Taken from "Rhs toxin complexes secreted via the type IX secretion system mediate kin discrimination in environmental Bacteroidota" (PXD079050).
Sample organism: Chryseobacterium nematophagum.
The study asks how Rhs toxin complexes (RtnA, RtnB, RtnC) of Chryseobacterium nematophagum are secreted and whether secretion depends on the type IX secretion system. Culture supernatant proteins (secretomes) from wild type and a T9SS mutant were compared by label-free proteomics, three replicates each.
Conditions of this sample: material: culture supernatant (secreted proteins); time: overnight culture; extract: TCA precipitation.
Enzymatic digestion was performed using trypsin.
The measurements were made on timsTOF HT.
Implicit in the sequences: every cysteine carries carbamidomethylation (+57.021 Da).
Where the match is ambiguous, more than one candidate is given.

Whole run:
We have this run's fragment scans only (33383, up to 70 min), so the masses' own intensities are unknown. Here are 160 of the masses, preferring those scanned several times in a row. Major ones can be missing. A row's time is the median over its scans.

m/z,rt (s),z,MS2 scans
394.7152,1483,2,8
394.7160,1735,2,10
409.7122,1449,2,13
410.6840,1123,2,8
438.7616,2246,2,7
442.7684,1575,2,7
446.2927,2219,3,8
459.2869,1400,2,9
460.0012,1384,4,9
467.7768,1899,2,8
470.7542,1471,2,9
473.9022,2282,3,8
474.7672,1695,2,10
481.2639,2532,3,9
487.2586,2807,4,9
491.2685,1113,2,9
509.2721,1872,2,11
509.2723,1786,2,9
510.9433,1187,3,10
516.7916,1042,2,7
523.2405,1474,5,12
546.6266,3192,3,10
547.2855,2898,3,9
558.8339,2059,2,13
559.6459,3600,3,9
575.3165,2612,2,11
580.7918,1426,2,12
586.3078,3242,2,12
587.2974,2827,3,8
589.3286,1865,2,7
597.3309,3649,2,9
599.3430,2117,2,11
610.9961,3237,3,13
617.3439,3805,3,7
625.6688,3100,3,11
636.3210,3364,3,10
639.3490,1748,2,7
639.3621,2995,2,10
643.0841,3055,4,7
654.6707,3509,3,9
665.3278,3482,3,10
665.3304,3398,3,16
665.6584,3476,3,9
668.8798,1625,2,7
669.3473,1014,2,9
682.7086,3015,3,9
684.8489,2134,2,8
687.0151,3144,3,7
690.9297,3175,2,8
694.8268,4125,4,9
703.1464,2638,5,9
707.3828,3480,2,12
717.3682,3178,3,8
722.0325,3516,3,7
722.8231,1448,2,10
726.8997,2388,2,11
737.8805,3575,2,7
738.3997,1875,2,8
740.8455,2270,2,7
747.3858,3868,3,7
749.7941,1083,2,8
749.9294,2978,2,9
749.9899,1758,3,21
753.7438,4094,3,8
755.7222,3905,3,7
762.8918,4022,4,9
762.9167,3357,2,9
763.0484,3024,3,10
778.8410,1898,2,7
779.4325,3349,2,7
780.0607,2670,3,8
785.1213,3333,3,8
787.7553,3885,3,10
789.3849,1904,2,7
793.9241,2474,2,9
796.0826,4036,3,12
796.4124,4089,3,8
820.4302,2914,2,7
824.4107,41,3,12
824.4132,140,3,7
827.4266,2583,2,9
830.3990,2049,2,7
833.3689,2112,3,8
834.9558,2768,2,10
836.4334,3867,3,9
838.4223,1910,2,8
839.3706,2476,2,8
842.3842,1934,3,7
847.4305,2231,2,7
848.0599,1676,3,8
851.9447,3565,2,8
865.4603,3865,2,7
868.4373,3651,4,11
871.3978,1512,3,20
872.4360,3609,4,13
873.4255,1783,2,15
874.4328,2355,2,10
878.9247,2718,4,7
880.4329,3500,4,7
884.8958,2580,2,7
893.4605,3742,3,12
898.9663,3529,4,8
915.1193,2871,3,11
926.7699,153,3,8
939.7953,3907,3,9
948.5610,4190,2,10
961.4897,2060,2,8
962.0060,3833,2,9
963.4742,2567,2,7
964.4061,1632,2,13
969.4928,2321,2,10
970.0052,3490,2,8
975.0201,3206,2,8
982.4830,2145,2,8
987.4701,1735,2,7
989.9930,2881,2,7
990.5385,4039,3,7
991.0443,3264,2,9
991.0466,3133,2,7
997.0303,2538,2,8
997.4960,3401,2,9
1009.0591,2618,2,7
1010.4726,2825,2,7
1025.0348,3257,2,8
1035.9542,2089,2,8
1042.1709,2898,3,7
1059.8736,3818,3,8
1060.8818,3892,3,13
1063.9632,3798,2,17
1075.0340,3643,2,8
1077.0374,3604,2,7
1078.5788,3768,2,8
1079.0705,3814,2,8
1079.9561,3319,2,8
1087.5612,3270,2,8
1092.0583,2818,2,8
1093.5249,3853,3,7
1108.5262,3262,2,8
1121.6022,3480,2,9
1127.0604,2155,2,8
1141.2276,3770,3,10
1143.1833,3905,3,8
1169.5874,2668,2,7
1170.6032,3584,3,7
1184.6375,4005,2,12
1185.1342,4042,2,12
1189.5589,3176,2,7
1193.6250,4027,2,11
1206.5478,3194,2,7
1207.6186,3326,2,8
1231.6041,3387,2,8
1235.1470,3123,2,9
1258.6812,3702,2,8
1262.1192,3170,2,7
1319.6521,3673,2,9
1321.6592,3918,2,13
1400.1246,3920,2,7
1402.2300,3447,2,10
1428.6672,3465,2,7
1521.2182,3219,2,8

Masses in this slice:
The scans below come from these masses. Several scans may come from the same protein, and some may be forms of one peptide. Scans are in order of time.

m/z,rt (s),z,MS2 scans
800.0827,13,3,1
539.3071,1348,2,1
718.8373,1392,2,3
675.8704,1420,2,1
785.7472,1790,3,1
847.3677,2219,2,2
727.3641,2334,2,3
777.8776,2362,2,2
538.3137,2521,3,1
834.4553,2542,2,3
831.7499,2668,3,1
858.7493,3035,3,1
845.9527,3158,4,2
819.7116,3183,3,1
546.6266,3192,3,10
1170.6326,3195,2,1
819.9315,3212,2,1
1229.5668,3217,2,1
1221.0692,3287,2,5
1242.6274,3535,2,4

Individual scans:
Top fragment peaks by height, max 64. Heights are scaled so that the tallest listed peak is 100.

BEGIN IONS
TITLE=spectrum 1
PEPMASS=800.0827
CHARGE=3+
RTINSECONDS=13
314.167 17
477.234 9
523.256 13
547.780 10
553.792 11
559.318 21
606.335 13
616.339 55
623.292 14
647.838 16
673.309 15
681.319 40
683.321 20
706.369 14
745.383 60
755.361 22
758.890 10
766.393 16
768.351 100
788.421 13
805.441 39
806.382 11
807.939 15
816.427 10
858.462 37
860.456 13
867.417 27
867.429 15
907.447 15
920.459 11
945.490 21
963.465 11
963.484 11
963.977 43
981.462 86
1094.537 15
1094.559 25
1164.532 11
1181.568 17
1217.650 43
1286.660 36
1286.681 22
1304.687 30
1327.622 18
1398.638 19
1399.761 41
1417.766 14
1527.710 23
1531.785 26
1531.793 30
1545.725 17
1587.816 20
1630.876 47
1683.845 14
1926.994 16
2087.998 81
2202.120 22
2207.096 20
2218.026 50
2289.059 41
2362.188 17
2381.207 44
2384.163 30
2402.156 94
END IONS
Fragment annotation:
| m/z | ion |
|---|---|
| 523.256 | y5+ |
| 681.319 | y7+ |
| 768.351 | y8+ |
| 867.417 | y9+ |
| 981.462 | y10+ |
| 1094.537 | y11+ |
| 547.780 | y11++ |
| 1181.568 | y12+ |
| 647.838 | y13++ |
| 706.369 | b6+ |
| 805.441 | b7+ |
| 1217.650 | b11+ |
| 1304.687 | b12+ |
| 1417.766 | b13+ |
| 1531.793 | b14+ |
| 1630.876 | b15+ |
| 963.465 | y10-H2O+ |
| 1164.532 | y12-NH3+ |
| 788.421 | b7-NH3+ |
| 1286.681 | b12-H2O+ |
| 1399.761 | b13-H2O+ |
| 477.234 | internal-IDTF |
Plausible peptides:
- KIDTFTVNGQLSINVSGTGFDGK 0.90
Source protein: YegS/Rv2252/BmrU family lipid kinase (D1631_09120, A0A3M7TKH6)

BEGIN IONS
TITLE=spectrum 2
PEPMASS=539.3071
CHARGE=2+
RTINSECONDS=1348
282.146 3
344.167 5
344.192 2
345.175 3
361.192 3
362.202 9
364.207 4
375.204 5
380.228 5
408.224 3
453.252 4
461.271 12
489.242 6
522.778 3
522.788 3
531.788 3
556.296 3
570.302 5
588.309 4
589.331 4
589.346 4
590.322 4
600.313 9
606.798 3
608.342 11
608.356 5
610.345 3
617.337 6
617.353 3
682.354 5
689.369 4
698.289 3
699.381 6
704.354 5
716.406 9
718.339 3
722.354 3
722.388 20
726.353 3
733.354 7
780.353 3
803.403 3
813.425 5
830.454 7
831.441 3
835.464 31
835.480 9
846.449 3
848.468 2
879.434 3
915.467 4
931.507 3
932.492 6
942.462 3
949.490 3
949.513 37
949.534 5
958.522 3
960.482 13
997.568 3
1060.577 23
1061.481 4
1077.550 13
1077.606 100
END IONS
Fragment annotation:
| m/z | ion |
|---|---|
| 608.342 | y5+ |
| 722.388 | y6+ |
| 835.464 | y7+ |
| 949.513 | y8+ |
| 931.507 | b8+ |
| 932.492 | y8-NH3+ |
| 453.252 | b4-NH3+ |
| 1077.606 | prec+ |
Plausible peptides:
- KNINNYLAK 0.80
- other 0.20
Source protein: Crp/Fnr family transcriptional regulator (D1631_10925, A0A3M7TGL6), if the peptide is right

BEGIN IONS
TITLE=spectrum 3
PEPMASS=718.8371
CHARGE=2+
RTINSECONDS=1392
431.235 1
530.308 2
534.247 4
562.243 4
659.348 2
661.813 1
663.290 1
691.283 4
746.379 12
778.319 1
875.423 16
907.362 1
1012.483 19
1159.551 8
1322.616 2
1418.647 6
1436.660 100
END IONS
Fragment annotation:
| m/z | ion |
|---|---|
| 431.235 | y4+ |
| 530.308 | y5+ |
| 659.348 | y6+ |
| 746.379 | y7+ |
| 875.423 | y8+ |
| 1012.483 | y9+ |
| 1159.551 | y10+ |
| 1322.616 | y11+ |
| 661.813 | y11++ |
| 562.243 | b5+ |
| 691.283 | b6+ |
| 778.319 | b7+ |
| 907.362 | b8+ |
| 534.247 | a5+ |
| 663.290 | a6+ |
| 1436.660 | prec+ |
Plausible peptides:
- GGYFHESEVQGAR 0.99
Source protein: Type IX secretion system protein PorV domain-containing protein (D1631_08170, A0A3M7LDE2)

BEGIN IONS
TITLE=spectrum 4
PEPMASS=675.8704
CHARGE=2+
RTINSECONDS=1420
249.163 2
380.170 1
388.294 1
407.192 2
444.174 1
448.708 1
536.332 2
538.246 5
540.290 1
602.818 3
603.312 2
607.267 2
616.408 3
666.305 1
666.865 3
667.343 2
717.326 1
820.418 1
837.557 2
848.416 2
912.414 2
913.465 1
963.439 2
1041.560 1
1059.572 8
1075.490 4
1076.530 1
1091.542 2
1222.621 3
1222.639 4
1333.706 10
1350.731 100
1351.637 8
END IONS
Fragment annotation:
| m/z | ion |
|---|---|
| 388.294 | y3+ |
| 616.408 | y5+ |
| 1059.572 | y9+ |
| 1222.639 | y10+ |
| 407.192 | b3+ |
| 607.267 | b5+ |
| 848.416 | b7+ |
| 963.439 | b8+ |
| 1091.542 | b9+ |
| 602.818 | b10++ |
| 1041.560 | y9-H2O+ |
| 603.312 | y10-NH3++ |
| 717.326 | b6-H2O+ |
| 820.418 | a7+ |
| 666.865 | prec-H2O++ |
| 1350.731 | prec+ |
| 444.174 | internal-DEAQ |
Plausible peptides:
- KYDEAQLDKLK 0.99
Source protein: Uncharacterized protein (D1631_16090, A0A3M7TLR5)

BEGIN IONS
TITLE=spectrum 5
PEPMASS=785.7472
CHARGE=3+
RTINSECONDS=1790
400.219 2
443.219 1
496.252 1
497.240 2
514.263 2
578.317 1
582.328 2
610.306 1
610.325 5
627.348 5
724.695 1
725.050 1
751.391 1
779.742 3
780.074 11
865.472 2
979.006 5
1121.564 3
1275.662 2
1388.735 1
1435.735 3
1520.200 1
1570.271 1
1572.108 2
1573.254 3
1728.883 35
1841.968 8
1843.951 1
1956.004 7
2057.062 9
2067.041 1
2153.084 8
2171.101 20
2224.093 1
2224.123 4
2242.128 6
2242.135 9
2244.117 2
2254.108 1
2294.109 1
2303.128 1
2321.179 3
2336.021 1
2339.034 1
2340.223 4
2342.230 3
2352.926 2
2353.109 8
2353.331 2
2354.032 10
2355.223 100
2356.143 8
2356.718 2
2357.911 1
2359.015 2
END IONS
Fragment annotation:
| m/z | ion |
|---|---|
| 578.317 | y5+ |
| 1275.662 | y11+ |
| 1388.735 | y12+ |
| 1728.883 | y15+ |
| 1841.968 | y16+ |
| 1956.004 | y17+ |
| 2057.062 | y18+ |
| 2171.101 | y19+ |
| 2242.128 | y20+ |
| 1121.564 | y20++ |
| 400.219 | b4+ |
| 514.263 | b5+ |
| 627.348 | b6+ |
| 2153.084 | y19-H2O+ |
| 2224.123 | y20-H2O+ |
| 496.252 | b5-H2O+ |
| 497.240 | b5-NH3+ |
| 610.325 | b6-NH3+ |
| 1435.735 | b13-NH3+ |
| 779.742 | prec-H2O+++ |
| 780.074 | prec-NH3+++ |
| 2355.223 | prec+ |
Plausible peptides:
- IANTNLPQDISERPIDESSKK 0.90
Source protein: Uncharacterized protein (D1631_16090, A0A3M7TLR5)

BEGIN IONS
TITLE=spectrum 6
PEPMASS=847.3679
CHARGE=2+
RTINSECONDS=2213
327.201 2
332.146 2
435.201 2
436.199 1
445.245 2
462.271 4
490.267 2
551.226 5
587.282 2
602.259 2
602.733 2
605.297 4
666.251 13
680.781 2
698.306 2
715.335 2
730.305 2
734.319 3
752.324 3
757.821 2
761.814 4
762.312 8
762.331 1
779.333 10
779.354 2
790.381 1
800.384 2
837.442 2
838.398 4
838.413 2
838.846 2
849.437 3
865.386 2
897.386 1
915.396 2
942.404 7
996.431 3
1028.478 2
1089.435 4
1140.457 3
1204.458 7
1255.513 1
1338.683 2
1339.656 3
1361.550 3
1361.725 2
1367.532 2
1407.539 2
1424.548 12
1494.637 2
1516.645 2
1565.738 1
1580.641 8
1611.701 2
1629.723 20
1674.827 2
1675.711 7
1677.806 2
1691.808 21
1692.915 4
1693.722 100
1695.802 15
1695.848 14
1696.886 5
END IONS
Fragment annotation:
| m/z | ion |
|---|---|
| 436.199 | y3+ |
| 551.226 | y4+ |
| 666.251 | y5+ |
| 779.333 | y6+ |
| 942.404 | y7+ |
| 1089.435 | y8+ |
| 1204.458 | y9+ |
| 602.733 | y9++ |
| 1367.532 | y10+ |
| 1424.548 | y11+ |
| 762.312 | y12++ |
| 1580.641 | y13+ |
| 327.201 | b4+ |
| 490.267 | b5+ |
| 605.297 | b6+ |
| 752.324 | b7+ |
| 915.396 | b8+ |
| 1028.478 | b9+ |
| 715.335 | y6-CH4SO+ |
| 1140.457 | y9-CH4SO+ |
| 1407.539 | y11-NH3+ |
| 1516.645 | y13-CH4SO+ |
| 587.282 | b6-H2O+ |
| 734.319 | b7-H2O+ |
| 897.386 | b8-H2O+ |
| 462.271 | a5+ |
| 838.846 | prec-NH3++ |
| 1693.722 | prec+ |
Plausible peptides:
- LGVGYDM[+15.9949]YLDDM[+15.9949]NR 0.99
Source protein: Type IX secretion system protein PorV domain-containing protein (D1631_08170, A0A3M7LDE2)

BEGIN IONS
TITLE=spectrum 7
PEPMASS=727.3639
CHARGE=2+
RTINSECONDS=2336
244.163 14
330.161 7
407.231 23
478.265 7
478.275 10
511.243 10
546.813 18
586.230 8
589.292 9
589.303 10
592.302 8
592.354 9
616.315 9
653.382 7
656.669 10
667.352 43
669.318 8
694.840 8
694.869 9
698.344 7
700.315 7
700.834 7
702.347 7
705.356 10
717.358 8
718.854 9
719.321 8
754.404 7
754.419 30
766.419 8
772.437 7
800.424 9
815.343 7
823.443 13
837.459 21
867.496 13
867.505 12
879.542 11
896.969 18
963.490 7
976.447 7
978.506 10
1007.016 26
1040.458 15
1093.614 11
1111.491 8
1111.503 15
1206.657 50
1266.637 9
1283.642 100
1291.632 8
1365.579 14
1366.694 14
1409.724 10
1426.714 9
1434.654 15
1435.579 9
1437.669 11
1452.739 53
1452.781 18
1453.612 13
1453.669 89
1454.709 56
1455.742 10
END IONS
Fragment annotation:
| m/z | ion |
|---|---|
| 244.163 | y2+ |
| 407.231 | y3+ |
| 478.265 | y4+ |
| 754.419 | y6+ |
| 867.496 | y7+ |
| 546.813 | y9++ |
| 1206.657 | y11+ |
| 1366.694 | y12+ |
| 700.315 | b7+ |
| 976.447 | b9+ |
| 718.854 | prec-NH3++ |
Plausible peptides:
- SCGGPQLYIAYPK 0.99
Source protein: Uncharacterized protein (D1631_16090, A0A3M7TLR5)

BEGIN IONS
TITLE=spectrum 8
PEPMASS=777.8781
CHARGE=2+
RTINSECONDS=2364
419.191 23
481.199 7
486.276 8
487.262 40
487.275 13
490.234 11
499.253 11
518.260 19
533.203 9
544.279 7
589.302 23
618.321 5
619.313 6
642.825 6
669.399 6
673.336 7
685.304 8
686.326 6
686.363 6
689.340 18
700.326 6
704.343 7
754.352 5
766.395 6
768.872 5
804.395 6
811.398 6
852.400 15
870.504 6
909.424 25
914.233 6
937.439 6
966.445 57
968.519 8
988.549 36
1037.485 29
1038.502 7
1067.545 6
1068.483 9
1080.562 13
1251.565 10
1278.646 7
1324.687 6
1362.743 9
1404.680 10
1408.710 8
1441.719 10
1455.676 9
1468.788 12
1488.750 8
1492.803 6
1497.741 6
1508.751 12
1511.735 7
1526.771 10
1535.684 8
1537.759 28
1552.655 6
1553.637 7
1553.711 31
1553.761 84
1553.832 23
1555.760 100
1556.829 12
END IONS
Fragment annotation:
| m/z | ion |
|---|---|
| 487.262 | y4+ |
| 689.340 | y6+ |
| 852.400 | y7+ |
| 909.424 | y8+ |
| 966.445 | y9+ |
| 1037.485 | y10+ |
| 1251.565 | y12+ |
| 704.343 | y14++ |
| 419.191 | b4+ |
| 518.260 | b5+ |
| 589.302 | b6+ |
| 937.439 | b10+ |
| 1068.483 | b11+ |
| 768.872 | prec-H2O++ |
Plausible peptides:
- FGVDVAGGYAMPQSR 0.99
Source protein: Aromatic hydrocarbon degradation protein (D1632_02810, A0A3M7LDW7)

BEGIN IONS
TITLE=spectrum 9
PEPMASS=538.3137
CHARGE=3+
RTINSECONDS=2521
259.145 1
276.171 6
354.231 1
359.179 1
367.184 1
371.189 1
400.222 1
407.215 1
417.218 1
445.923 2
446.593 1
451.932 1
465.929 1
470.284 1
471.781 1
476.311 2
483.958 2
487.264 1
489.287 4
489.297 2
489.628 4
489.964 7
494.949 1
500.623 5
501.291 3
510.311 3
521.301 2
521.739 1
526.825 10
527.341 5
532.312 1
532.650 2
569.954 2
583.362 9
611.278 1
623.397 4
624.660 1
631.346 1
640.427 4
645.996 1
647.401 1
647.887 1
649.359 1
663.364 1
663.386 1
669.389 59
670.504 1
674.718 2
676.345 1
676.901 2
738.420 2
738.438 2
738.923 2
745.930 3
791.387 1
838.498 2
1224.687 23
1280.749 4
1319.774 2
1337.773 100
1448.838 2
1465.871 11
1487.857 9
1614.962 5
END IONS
Fragment annotation: nothing assigned
Plausible peptides: no peptide assigned

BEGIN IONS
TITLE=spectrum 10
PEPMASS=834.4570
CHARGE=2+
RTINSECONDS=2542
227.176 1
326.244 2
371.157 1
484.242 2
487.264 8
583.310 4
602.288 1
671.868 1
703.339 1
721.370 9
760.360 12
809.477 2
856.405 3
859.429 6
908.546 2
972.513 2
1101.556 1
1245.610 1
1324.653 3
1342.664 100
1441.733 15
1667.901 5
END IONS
Fragment annotation:
| m/z | ion |
|---|---|
| 487.264 | y4+ |
| 602.288 | y5+ |
| 703.339 | y6+ |
| 760.360 | y7+ |
| 859.429 | y8+ |
| 972.513 | y9+ |
| 1101.556 | y10+ |
| 1245.610 | y12+ |
| 1342.664 | y13+ |
| 1441.733 | y14+ |
| 721.370 | y14++ |
| 227.176 | b2+ |
| 326.244 | b3+ |
| 809.477 | b8+ |
| 908.546 | b9+ |
| 1324.653 | y13-H2O+ |
| 1667.901 | prec+ |
| 371.157 | internal-PGSE |
| 484.242 | internal-PGSEL |
| 583.310 | internal-PGSELV |
Plausible peptides:
- LLVPGSELVGTDPNTR 0.99
Source protein: Type IX secretion system protein PorV domain-containing protein (D1631_08170, A0A3M7LDE2)

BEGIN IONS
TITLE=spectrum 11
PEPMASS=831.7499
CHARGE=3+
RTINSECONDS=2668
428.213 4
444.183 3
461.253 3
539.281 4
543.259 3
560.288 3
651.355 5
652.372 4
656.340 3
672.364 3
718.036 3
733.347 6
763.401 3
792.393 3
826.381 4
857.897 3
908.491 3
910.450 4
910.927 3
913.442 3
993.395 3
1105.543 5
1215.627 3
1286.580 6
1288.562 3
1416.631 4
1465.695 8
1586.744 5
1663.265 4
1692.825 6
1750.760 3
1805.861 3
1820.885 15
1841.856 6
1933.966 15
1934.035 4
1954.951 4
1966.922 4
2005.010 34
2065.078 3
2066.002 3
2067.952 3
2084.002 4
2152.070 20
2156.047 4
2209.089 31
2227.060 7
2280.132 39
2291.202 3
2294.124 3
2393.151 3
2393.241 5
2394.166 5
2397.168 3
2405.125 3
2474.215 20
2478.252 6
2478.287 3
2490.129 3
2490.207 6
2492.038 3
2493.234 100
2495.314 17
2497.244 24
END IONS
Fragment annotation:
| m/z | ion |
|---|---|
| 1465.695 | y13+ |
| 733.347 | y13++ |
| 1692.825 | y15+ |
| 1820.885 | y16+ |
| 1933.966 | y17+ |
| 2005.010 | y18+ |
| 2152.070 | y19+ |
| 2209.089 | y20+ |
| 2280.132 | y21+ |
| 2394.166 | y22+ |
| 560.288 | b6+ |
| 543.259 | b6-NH3+ |
| 656.340 | b7-NH3+ |
| 2493.234 | prec+ |
Plausible peptides:
- VNAGFAIQNLGPKLDYTGNEESR 0.90
Source protein: Type IX secretion system protein PorV domain-containing protein (D1631_08170, A0A3M7LDE2)

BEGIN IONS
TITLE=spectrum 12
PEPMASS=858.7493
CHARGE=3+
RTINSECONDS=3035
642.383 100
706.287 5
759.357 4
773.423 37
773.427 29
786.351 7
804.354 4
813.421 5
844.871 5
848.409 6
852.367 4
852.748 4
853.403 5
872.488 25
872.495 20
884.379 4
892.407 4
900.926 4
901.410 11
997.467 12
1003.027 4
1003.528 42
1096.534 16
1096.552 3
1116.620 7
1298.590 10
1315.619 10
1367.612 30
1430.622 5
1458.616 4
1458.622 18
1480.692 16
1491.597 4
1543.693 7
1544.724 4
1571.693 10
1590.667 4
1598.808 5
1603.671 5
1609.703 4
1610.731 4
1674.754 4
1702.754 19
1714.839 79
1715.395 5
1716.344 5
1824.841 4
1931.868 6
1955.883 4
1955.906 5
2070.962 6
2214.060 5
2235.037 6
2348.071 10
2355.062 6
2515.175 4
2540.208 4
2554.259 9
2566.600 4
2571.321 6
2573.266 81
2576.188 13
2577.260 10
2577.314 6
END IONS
Fragment annotation:
| m/z | ion |
|---|---|
| 642.383 | y6+ |
| 773.423 | y7+ |
| 872.488 | y8+ |
| 1003.528 | y9+ |
| 1116.620 | y10+ |
| 884.379 | b7+ |
| 997.467 | b8+ |
| 1096.534 | b9+ |
| 1298.590 | b11+ |
| 1458.622 | b12+ |
| 1571.693 | b13+ |
| 786.351 | b13++ |
| 1702.754 | b14+ |
| 901.410 | b15++ |
| 892.407 | b15-H2O++ |
| 1430.622 | a12+ |
| 1674.754 | a14+ |
| 852.748 | prec-H2O+++ |
Plausible peptides:
- TFNDKYDIVSDCIMVMPPTSIK 0.90
Source protein: Uncharacterized protein (D1631_16090, A0A3M7TLR5)

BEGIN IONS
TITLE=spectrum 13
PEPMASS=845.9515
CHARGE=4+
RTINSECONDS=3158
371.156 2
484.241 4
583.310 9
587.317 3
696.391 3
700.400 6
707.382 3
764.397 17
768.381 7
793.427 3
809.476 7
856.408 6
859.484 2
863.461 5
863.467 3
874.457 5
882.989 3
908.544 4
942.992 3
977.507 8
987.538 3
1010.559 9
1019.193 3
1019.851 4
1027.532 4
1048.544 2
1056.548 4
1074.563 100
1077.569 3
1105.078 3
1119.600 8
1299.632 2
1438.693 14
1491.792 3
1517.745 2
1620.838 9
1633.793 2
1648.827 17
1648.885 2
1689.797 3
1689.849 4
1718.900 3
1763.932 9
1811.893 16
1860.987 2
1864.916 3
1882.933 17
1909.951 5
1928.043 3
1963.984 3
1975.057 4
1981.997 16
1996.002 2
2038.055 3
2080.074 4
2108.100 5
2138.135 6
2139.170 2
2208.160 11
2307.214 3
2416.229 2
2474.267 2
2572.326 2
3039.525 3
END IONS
Against scan 10, the neutral mass is about 1712.88 Da heavier. Recurring here: that scan's b8+ and b9+. Moved by the same mass: scan 10's y6+ to 2416.229 (y23+ here), y8+ to 2572.326 (y25+ here).
Fragment annotation:
| m/z | ion |
|---|---|
| 707.382 | y7+ |
| 764.397 | y8+ |
| 863.467 | y9+ |
| 977.507 | y10+ |
| 1074.563 | y11+ |
| 587.317 | y12++ |
| 2416.229 | y23+ |
| 2572.326 | y25+ |
| 1019.193 | y30+++ |
| 696.391 | b7+ |
| 809.476 | b8+ |
| 908.544 | b9+ |
| 1763.932 | b17+ |
| 1860.987 | b18+ |
| 987.538 | b19++ |
| 2208.160 | b21+ |
| 2307.214 | b22+ |
| 700.400 | y8-CH4SO+ |
| 1010.559 | y11-CH4SO+ |
| 1056.548 | y11-H2O+ |
| 371.156 | internal-PGSE |
| 484.241 | internal-PGSEL |
| 583.310 | internal-PGSELV |
Plausible peptides:
- LLVPGSELVGTDPNTRNPIYAVPNVGVM[+15.9949]SGIGK 0.90
Source protein: Type IX secretion system protein PorV domain-containing protein (D1631_08170, A0A3M7LDE2)

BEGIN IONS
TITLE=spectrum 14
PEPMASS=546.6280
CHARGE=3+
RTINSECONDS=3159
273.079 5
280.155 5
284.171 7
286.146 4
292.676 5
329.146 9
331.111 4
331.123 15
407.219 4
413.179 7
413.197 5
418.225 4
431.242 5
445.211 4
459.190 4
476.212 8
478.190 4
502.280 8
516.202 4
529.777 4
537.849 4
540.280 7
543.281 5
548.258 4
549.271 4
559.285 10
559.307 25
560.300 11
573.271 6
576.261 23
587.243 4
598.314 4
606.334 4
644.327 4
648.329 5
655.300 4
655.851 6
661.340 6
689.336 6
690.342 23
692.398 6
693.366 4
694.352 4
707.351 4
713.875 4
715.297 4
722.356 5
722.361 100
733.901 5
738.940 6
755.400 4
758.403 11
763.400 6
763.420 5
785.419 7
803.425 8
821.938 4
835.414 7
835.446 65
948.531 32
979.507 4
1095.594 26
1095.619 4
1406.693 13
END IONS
Fragment annotation:
| m/z | ion |
|---|---|
| 284.171 | y2+ |
| 431.242 | y3+ |
| 502.280 | y4+ |
| 559.307 | y5+ |
| 280.155 | y5++ |
| 722.361 | y6+ |
| 835.446 | y7+ |
| 418.225 | y7++ |
| 948.531 | y8+ |
| 1095.594 | y9+ |
| 543.281 | b5+ |
| 690.342 | b6+ |
| 803.425 | b7+ |
| 1406.693 | y12-NH3+ |
| 785.419 | b7-H2O+ |
| 329.146 | internal-NDV |
| 331.123 | internal-TND |
| 476.212 | internal-NDVF |
Plausible peptides:
- LTNDVFLLYGAFHK 0.99
Source protein: Type IX secretion system protein PorV domain-containing protein (D1631_08170, A0A3M7LDE2)

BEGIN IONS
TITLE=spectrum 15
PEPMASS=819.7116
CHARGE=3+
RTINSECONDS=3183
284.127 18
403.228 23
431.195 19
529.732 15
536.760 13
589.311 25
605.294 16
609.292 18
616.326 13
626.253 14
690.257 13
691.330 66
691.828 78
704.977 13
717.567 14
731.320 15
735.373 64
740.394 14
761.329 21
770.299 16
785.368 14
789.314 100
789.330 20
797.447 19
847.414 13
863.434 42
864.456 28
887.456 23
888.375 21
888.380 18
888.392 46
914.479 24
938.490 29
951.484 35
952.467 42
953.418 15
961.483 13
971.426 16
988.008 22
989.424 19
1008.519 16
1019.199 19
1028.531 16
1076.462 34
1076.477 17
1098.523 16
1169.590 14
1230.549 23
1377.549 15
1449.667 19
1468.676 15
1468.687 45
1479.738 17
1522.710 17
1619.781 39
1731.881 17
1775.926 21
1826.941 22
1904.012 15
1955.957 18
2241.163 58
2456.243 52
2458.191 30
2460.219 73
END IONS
Fragment annotation:
| m/z | ion |
|---|---|
| 403.228 | y4+ |
| 589.311 | y5+ |
| 951.484 | y8+ |
| 1098.523 | y9+ |
| 1169.590 | y10+ |
| 691.330 | y12++ |
| 1468.687 | y13+ |
| 785.368 | y14++ |
| 690.257 | b8+ |
| 789.314 | b9+ |
| 888.392 | b10+ |
| 989.424 | b11+ |
| 1076.462 | b12+ |
| 847.414 | y7-NH3+ |
| 626.253 | b8-CH4SO+ |
| 971.426 | b11-H2O+ |
| 761.329 | a9+ |
| 431.195 | internal-PDAF |
| 691.828 | y12++ isotope |
Plausible peptides:
- AGGM[+15.9949]GDQGVVTSPDAFSQFWNAAK 0.90
Source protein: Type IX secretion system protein PorV domain-containing protein (D1631_08170, A0A3M7LDE2)

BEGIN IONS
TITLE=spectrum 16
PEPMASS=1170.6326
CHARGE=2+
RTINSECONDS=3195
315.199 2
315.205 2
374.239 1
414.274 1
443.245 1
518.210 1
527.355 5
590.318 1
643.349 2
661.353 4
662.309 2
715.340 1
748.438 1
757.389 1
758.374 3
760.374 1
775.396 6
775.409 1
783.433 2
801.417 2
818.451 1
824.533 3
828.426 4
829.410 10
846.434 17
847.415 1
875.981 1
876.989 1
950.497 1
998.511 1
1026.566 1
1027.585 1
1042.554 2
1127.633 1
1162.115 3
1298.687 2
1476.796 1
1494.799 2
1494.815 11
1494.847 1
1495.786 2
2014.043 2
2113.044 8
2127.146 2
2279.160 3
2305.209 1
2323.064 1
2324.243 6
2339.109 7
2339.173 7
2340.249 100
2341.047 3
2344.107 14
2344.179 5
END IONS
Fragment annotation:
| m/z | ion |
|---|---|
| 315.205 | y3+ |
| 414.274 | y4+ |
| 527.355 | y5+ |
| 824.533 | y8+ |
| 1026.566 | y10+ |
| 1127.633 | y11+ |
| 1298.687 | y13+ |
| 1494.815 | y15+ |
| 783.433 | y16++ |
| 875.981 | y18++ |
| 443.245 | b4+ |
| 590.318 | b5+ |
| 661.353 | b6+ |
| 775.396 | b7+ |
| 846.434 | b8+ |
| 1042.554 | b10+ |
| 1476.796 | y15-H2O+ |
| 998.511 | y20-NH3++ |
| 643.349 | b6-H2O+ |
| 757.389 | b7-H2O+ |
| 758.374 | b7-NH3+ |
| 828.426 | b8-H2O+ |
| 829.410 | b8-NH3+ |
| 1162.115 | prec-NH3++ |
| 2340.249 | prec+ |
Plausible peptides:
- LTLDFANAPVGNTSDPTVLVAPK 0.99
Source protein: Aromatic hydrocarbon degradation protein (D1632_02810, A0A3M7LDW7)

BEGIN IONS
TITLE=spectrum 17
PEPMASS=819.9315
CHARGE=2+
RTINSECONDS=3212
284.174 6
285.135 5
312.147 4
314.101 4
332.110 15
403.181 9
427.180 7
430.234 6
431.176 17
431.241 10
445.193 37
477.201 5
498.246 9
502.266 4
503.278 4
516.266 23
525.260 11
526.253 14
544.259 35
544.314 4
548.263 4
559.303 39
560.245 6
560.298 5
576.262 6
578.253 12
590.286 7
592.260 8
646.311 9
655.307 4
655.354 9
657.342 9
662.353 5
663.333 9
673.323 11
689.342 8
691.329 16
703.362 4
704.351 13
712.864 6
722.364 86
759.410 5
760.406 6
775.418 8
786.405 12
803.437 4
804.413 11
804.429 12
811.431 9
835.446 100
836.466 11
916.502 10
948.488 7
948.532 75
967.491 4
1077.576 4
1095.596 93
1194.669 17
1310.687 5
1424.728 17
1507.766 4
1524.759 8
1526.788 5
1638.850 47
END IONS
Relative to scan 14, this peptide measures about 0.99 Da heavier. Recurring here: that scan's y2+, y3+, y5+, y6+, y7+, y8+ and y9+. Moved by the same mass: that scan's b5+ to 544.259, b6+ to 691.329, b7+ to 804.413.
Fragment annotation:
| m/z | ion |
|---|---|
| 284.174 | y2+ |
| 431.241 | y3+ |
| 559.303 | y5+ |
| 722.364 | y6+ |
| 835.446 | y7+ |
| 948.532 | y8+ |
| 1095.596 | y9+ |
| 1194.669 | y10+ |
| 655.354 | y11++ |
| 1424.728 | y12+ |
| 712.864 | y12++ |
| 445.193 | b4+ |
| 544.259 | b5+ |
| 691.329 | b6+ |
| 804.413 | b7+ |
| 704.351 | y12-NH3++ |
| 1507.766 | y13-H2O+ |
| 427.180 | b4-H2O+ |
| 526.253 | b5-H2O+ |
| 673.323 | b6-H2O+ |
| 786.405 | b7-H2O+ |
| 516.266 | a5+ |
| 663.333 | a6+ |
| 811.431 | prec-NH3++ |
| 1638.850 | prec+ |
| 285.135 | internal-FH |
| 314.101 | internal-TN[+0.9840]D-H2O |
| 332.110 | internal-TN[+0.9840]D |
| 431.176 | internal-TN[+0.9840]DV |
| 477.201 | internal-N[+0.9840]DVF |
Plausible peptides:
- LTN[+0.9840]DVFLLYGAFHK 0.95
Source protein: Type IX secretion system protein PorV domain-containing protein (D1631_08170, A0A3M7LDE2)

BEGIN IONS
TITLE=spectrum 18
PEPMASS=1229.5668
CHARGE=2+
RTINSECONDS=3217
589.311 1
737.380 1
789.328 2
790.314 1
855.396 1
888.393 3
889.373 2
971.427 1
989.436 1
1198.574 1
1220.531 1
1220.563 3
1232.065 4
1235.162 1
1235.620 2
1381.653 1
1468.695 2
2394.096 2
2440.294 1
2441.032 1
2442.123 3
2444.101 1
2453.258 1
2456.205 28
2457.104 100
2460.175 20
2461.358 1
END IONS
Fragment annotation:
| m/z | ion |
|---|---|
| 589.311 | y5+ |
| 1381.653 | y12+ |
| 1468.695 | y13+ |
| 789.328 | b9+ |
| 888.393 | b10+ |
| 989.436 | b11+ |
| 971.427 | b11-H2O+ |
| 1220.531 | prec-NH3++ |
Plausible peptides:
- AGGM[+15.9949]GDQGVVTSPDAFSQFWNAAK with an M+1 precursor 0.60
- other 0.40
Source protein: Type IX secretion system protein PorV domain-containing protein (D1631_08170, A0A3M7LDE2), if the peptide is right

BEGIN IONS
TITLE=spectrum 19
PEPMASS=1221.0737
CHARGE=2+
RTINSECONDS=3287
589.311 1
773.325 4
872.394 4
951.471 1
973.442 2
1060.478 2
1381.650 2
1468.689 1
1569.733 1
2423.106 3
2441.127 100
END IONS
Relative to scan 15, the neutral mass is about 15.98 Da lighter. Recurring here: scan 15's y5+, y8+ and y13+. Shifted by that mass: that scan's b9+ to 773.325, b10+ to 872.394, b11+ to 973.442, b12+ to 1060.478.
Fragment annotation:
| m/z | ion |
|---|---|
| 589.311 | y5+ |
| 951.471 | y8+ |
| 1381.650 | y12+ |
| 1468.689 | y13+ |
| 1569.733 | y14+ |
| 773.325 | b9+ |
| 872.394 | b10+ |
| 973.442 | b11+ |
| 1060.478 | b12+ |
| 2441.127 | prec+ |
Plausible peptides:
- AGGMGDQGVVTSPDAFSQFWNAAK 0.90
Source protein: Type IX secretion system protein PorV domain-containing protein (D1631_08170, A0A3M7LDE2)

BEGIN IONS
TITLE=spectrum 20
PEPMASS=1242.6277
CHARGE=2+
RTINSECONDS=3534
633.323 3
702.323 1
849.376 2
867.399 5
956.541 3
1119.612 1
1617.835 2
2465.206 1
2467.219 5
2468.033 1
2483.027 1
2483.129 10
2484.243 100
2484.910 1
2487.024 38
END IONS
Fragment annotation:
| m/z | ion |
|---|---|
| 633.323 | y7+ |
| 956.541 | y10+ |
| 1119.612 | y11+ |
| 1617.835 | y16+ |
| 867.399 | b8+ |
| 702.323 | b7-H2O+ |
| 849.376 | b8-H2O+ |
| 2484.243 | prec+ |
Plausible peptides:
- NGTATFQFPSQSVYPLLGLDGSGK 0.60
- other 0.40
Source protein: Aromatic hydrocarbon degradation protein (D1632_02810, A0A3M7LDW7), if the peptide is right

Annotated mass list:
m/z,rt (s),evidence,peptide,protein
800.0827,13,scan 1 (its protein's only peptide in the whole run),KIDTFTVNGQLSINVSGTGFDGK,YegS/Rv2252/BmrU family lipid kinase (A0A3M7TKH6) (rests on one peptide)
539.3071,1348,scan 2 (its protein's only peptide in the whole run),KNINNYLAK (uncertain),"Crp/Fnr family transcriptional regulator (A0A3M7TGL6), if the peptide is right (rests on one peptide)"
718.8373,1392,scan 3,GGYFHESEVQGAR,Type IX secretion system protein PorV domain-containing protein (A0A3M7LDE2)
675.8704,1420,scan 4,KYDEAQLDKLK,Uncharacterized protein (A0A3M7TLR5)
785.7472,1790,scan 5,IANTNLPQDISERPIDESSKK,Uncharacterized protein (A0A3M7TLR5)
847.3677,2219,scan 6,LGVGYDM[+15.9949]YLDDM[+15.9949]NR,Type IX secretion system protein PorV domain-containing protein (A0A3M7LDE2)
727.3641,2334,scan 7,SCGGPQLYIAYPK,Uncharacterized protein (A0A3M7TLR5)
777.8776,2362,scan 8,FGVDVAGGYAMPQSR,Aromatic hydrocarbon degradation protein (A0A3M7LDW7)
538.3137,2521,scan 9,unlabelled,-
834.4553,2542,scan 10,LLVPGSELVGTDPNTR,Type IX secretion system protein PorV domain-containing protein (A0A3M7LDE2)
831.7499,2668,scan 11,VNAGFAIQNLGPKLDYTGNEESR,Type IX secretion system protein PorV domain-containing protein (A0A3M7LDE2)
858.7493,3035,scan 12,TFNDKYDIVSDCIMVMPPTSIK,Uncharacterized protein (A0A3M7TLR5)
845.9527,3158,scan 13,LLVPGSELVGTDPNTRNPIYAVPNVGVM[+15.9949]SGIGK,Type IX secretion system protein PorV domain-containing protein (A0A3M7LDE2)
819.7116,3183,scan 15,AGGM[+15.9949]GDQGVVTSPDAFSQFWNAAK,Type IX secretion system protein PorV domain-containing protein (A0A3M7LDE2)
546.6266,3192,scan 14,LTNDVFLLYGAFHK,Type IX secretion system protein PorV domain-containing protein (A0A3M7LDE2)
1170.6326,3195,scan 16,LTLDFANAPVGNTSDPTVLVAPK,Aromatic hydrocarbon degradation protein (A0A3M7LDW7)
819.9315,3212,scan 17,LTN[+0.9840]DVFLLYGAFHK,Type IX secretion system protein PorV domain-containing protein (A0A3M7LDE2)
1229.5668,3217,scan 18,AGGM[+15.9949]GDQGVVTSPDAFSQFWNAAK with an M+1 precursor (uncertain),"Type IX secretion system protein PorV domain-containing protein (A0A3M7LDE2), if the peptide is right"
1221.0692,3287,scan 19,AGGMGDQGVVTSPDAFSQFWNAAK,Type IX secretion system protein PorV domain-containing protein (A0A3M7LDE2)
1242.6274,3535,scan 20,NGTATFQFPSQSVYPLLGLDGSGK (uncertain),"Aromatic hydrocarbon degradation protein (A0A3M7LDW7), if the peptide is right"

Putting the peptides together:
- Scans 3, 6, 10, 11, 13, 14, 15, 17 and 19: 7 peptides of Type IX secretion system protein PorV domain-containing protein (D1631_08170, A0A3M7LDE2). These scans cover residues 45-68, 89-102, 211-233, 242-255, 265-297 and 323-335 of its 387 residues. Scan 18 may belong here too.
- Scans 4, 5, 7 and 12: 4 peptides of Uncharacterized protein (D1631_16090, A0A3M7TLR5). These scans cover residues 26-56, 83-95 and 114-135 of its 146 residues.
- Scans 8 and 16: 2 peptides of Aromatic hydrocarbon degradation protein (D1632_02810, A0A3M7LDW7). These scans cover residues 286-308 and 369-383 of its 412 residues. Scan 20 may belong here too.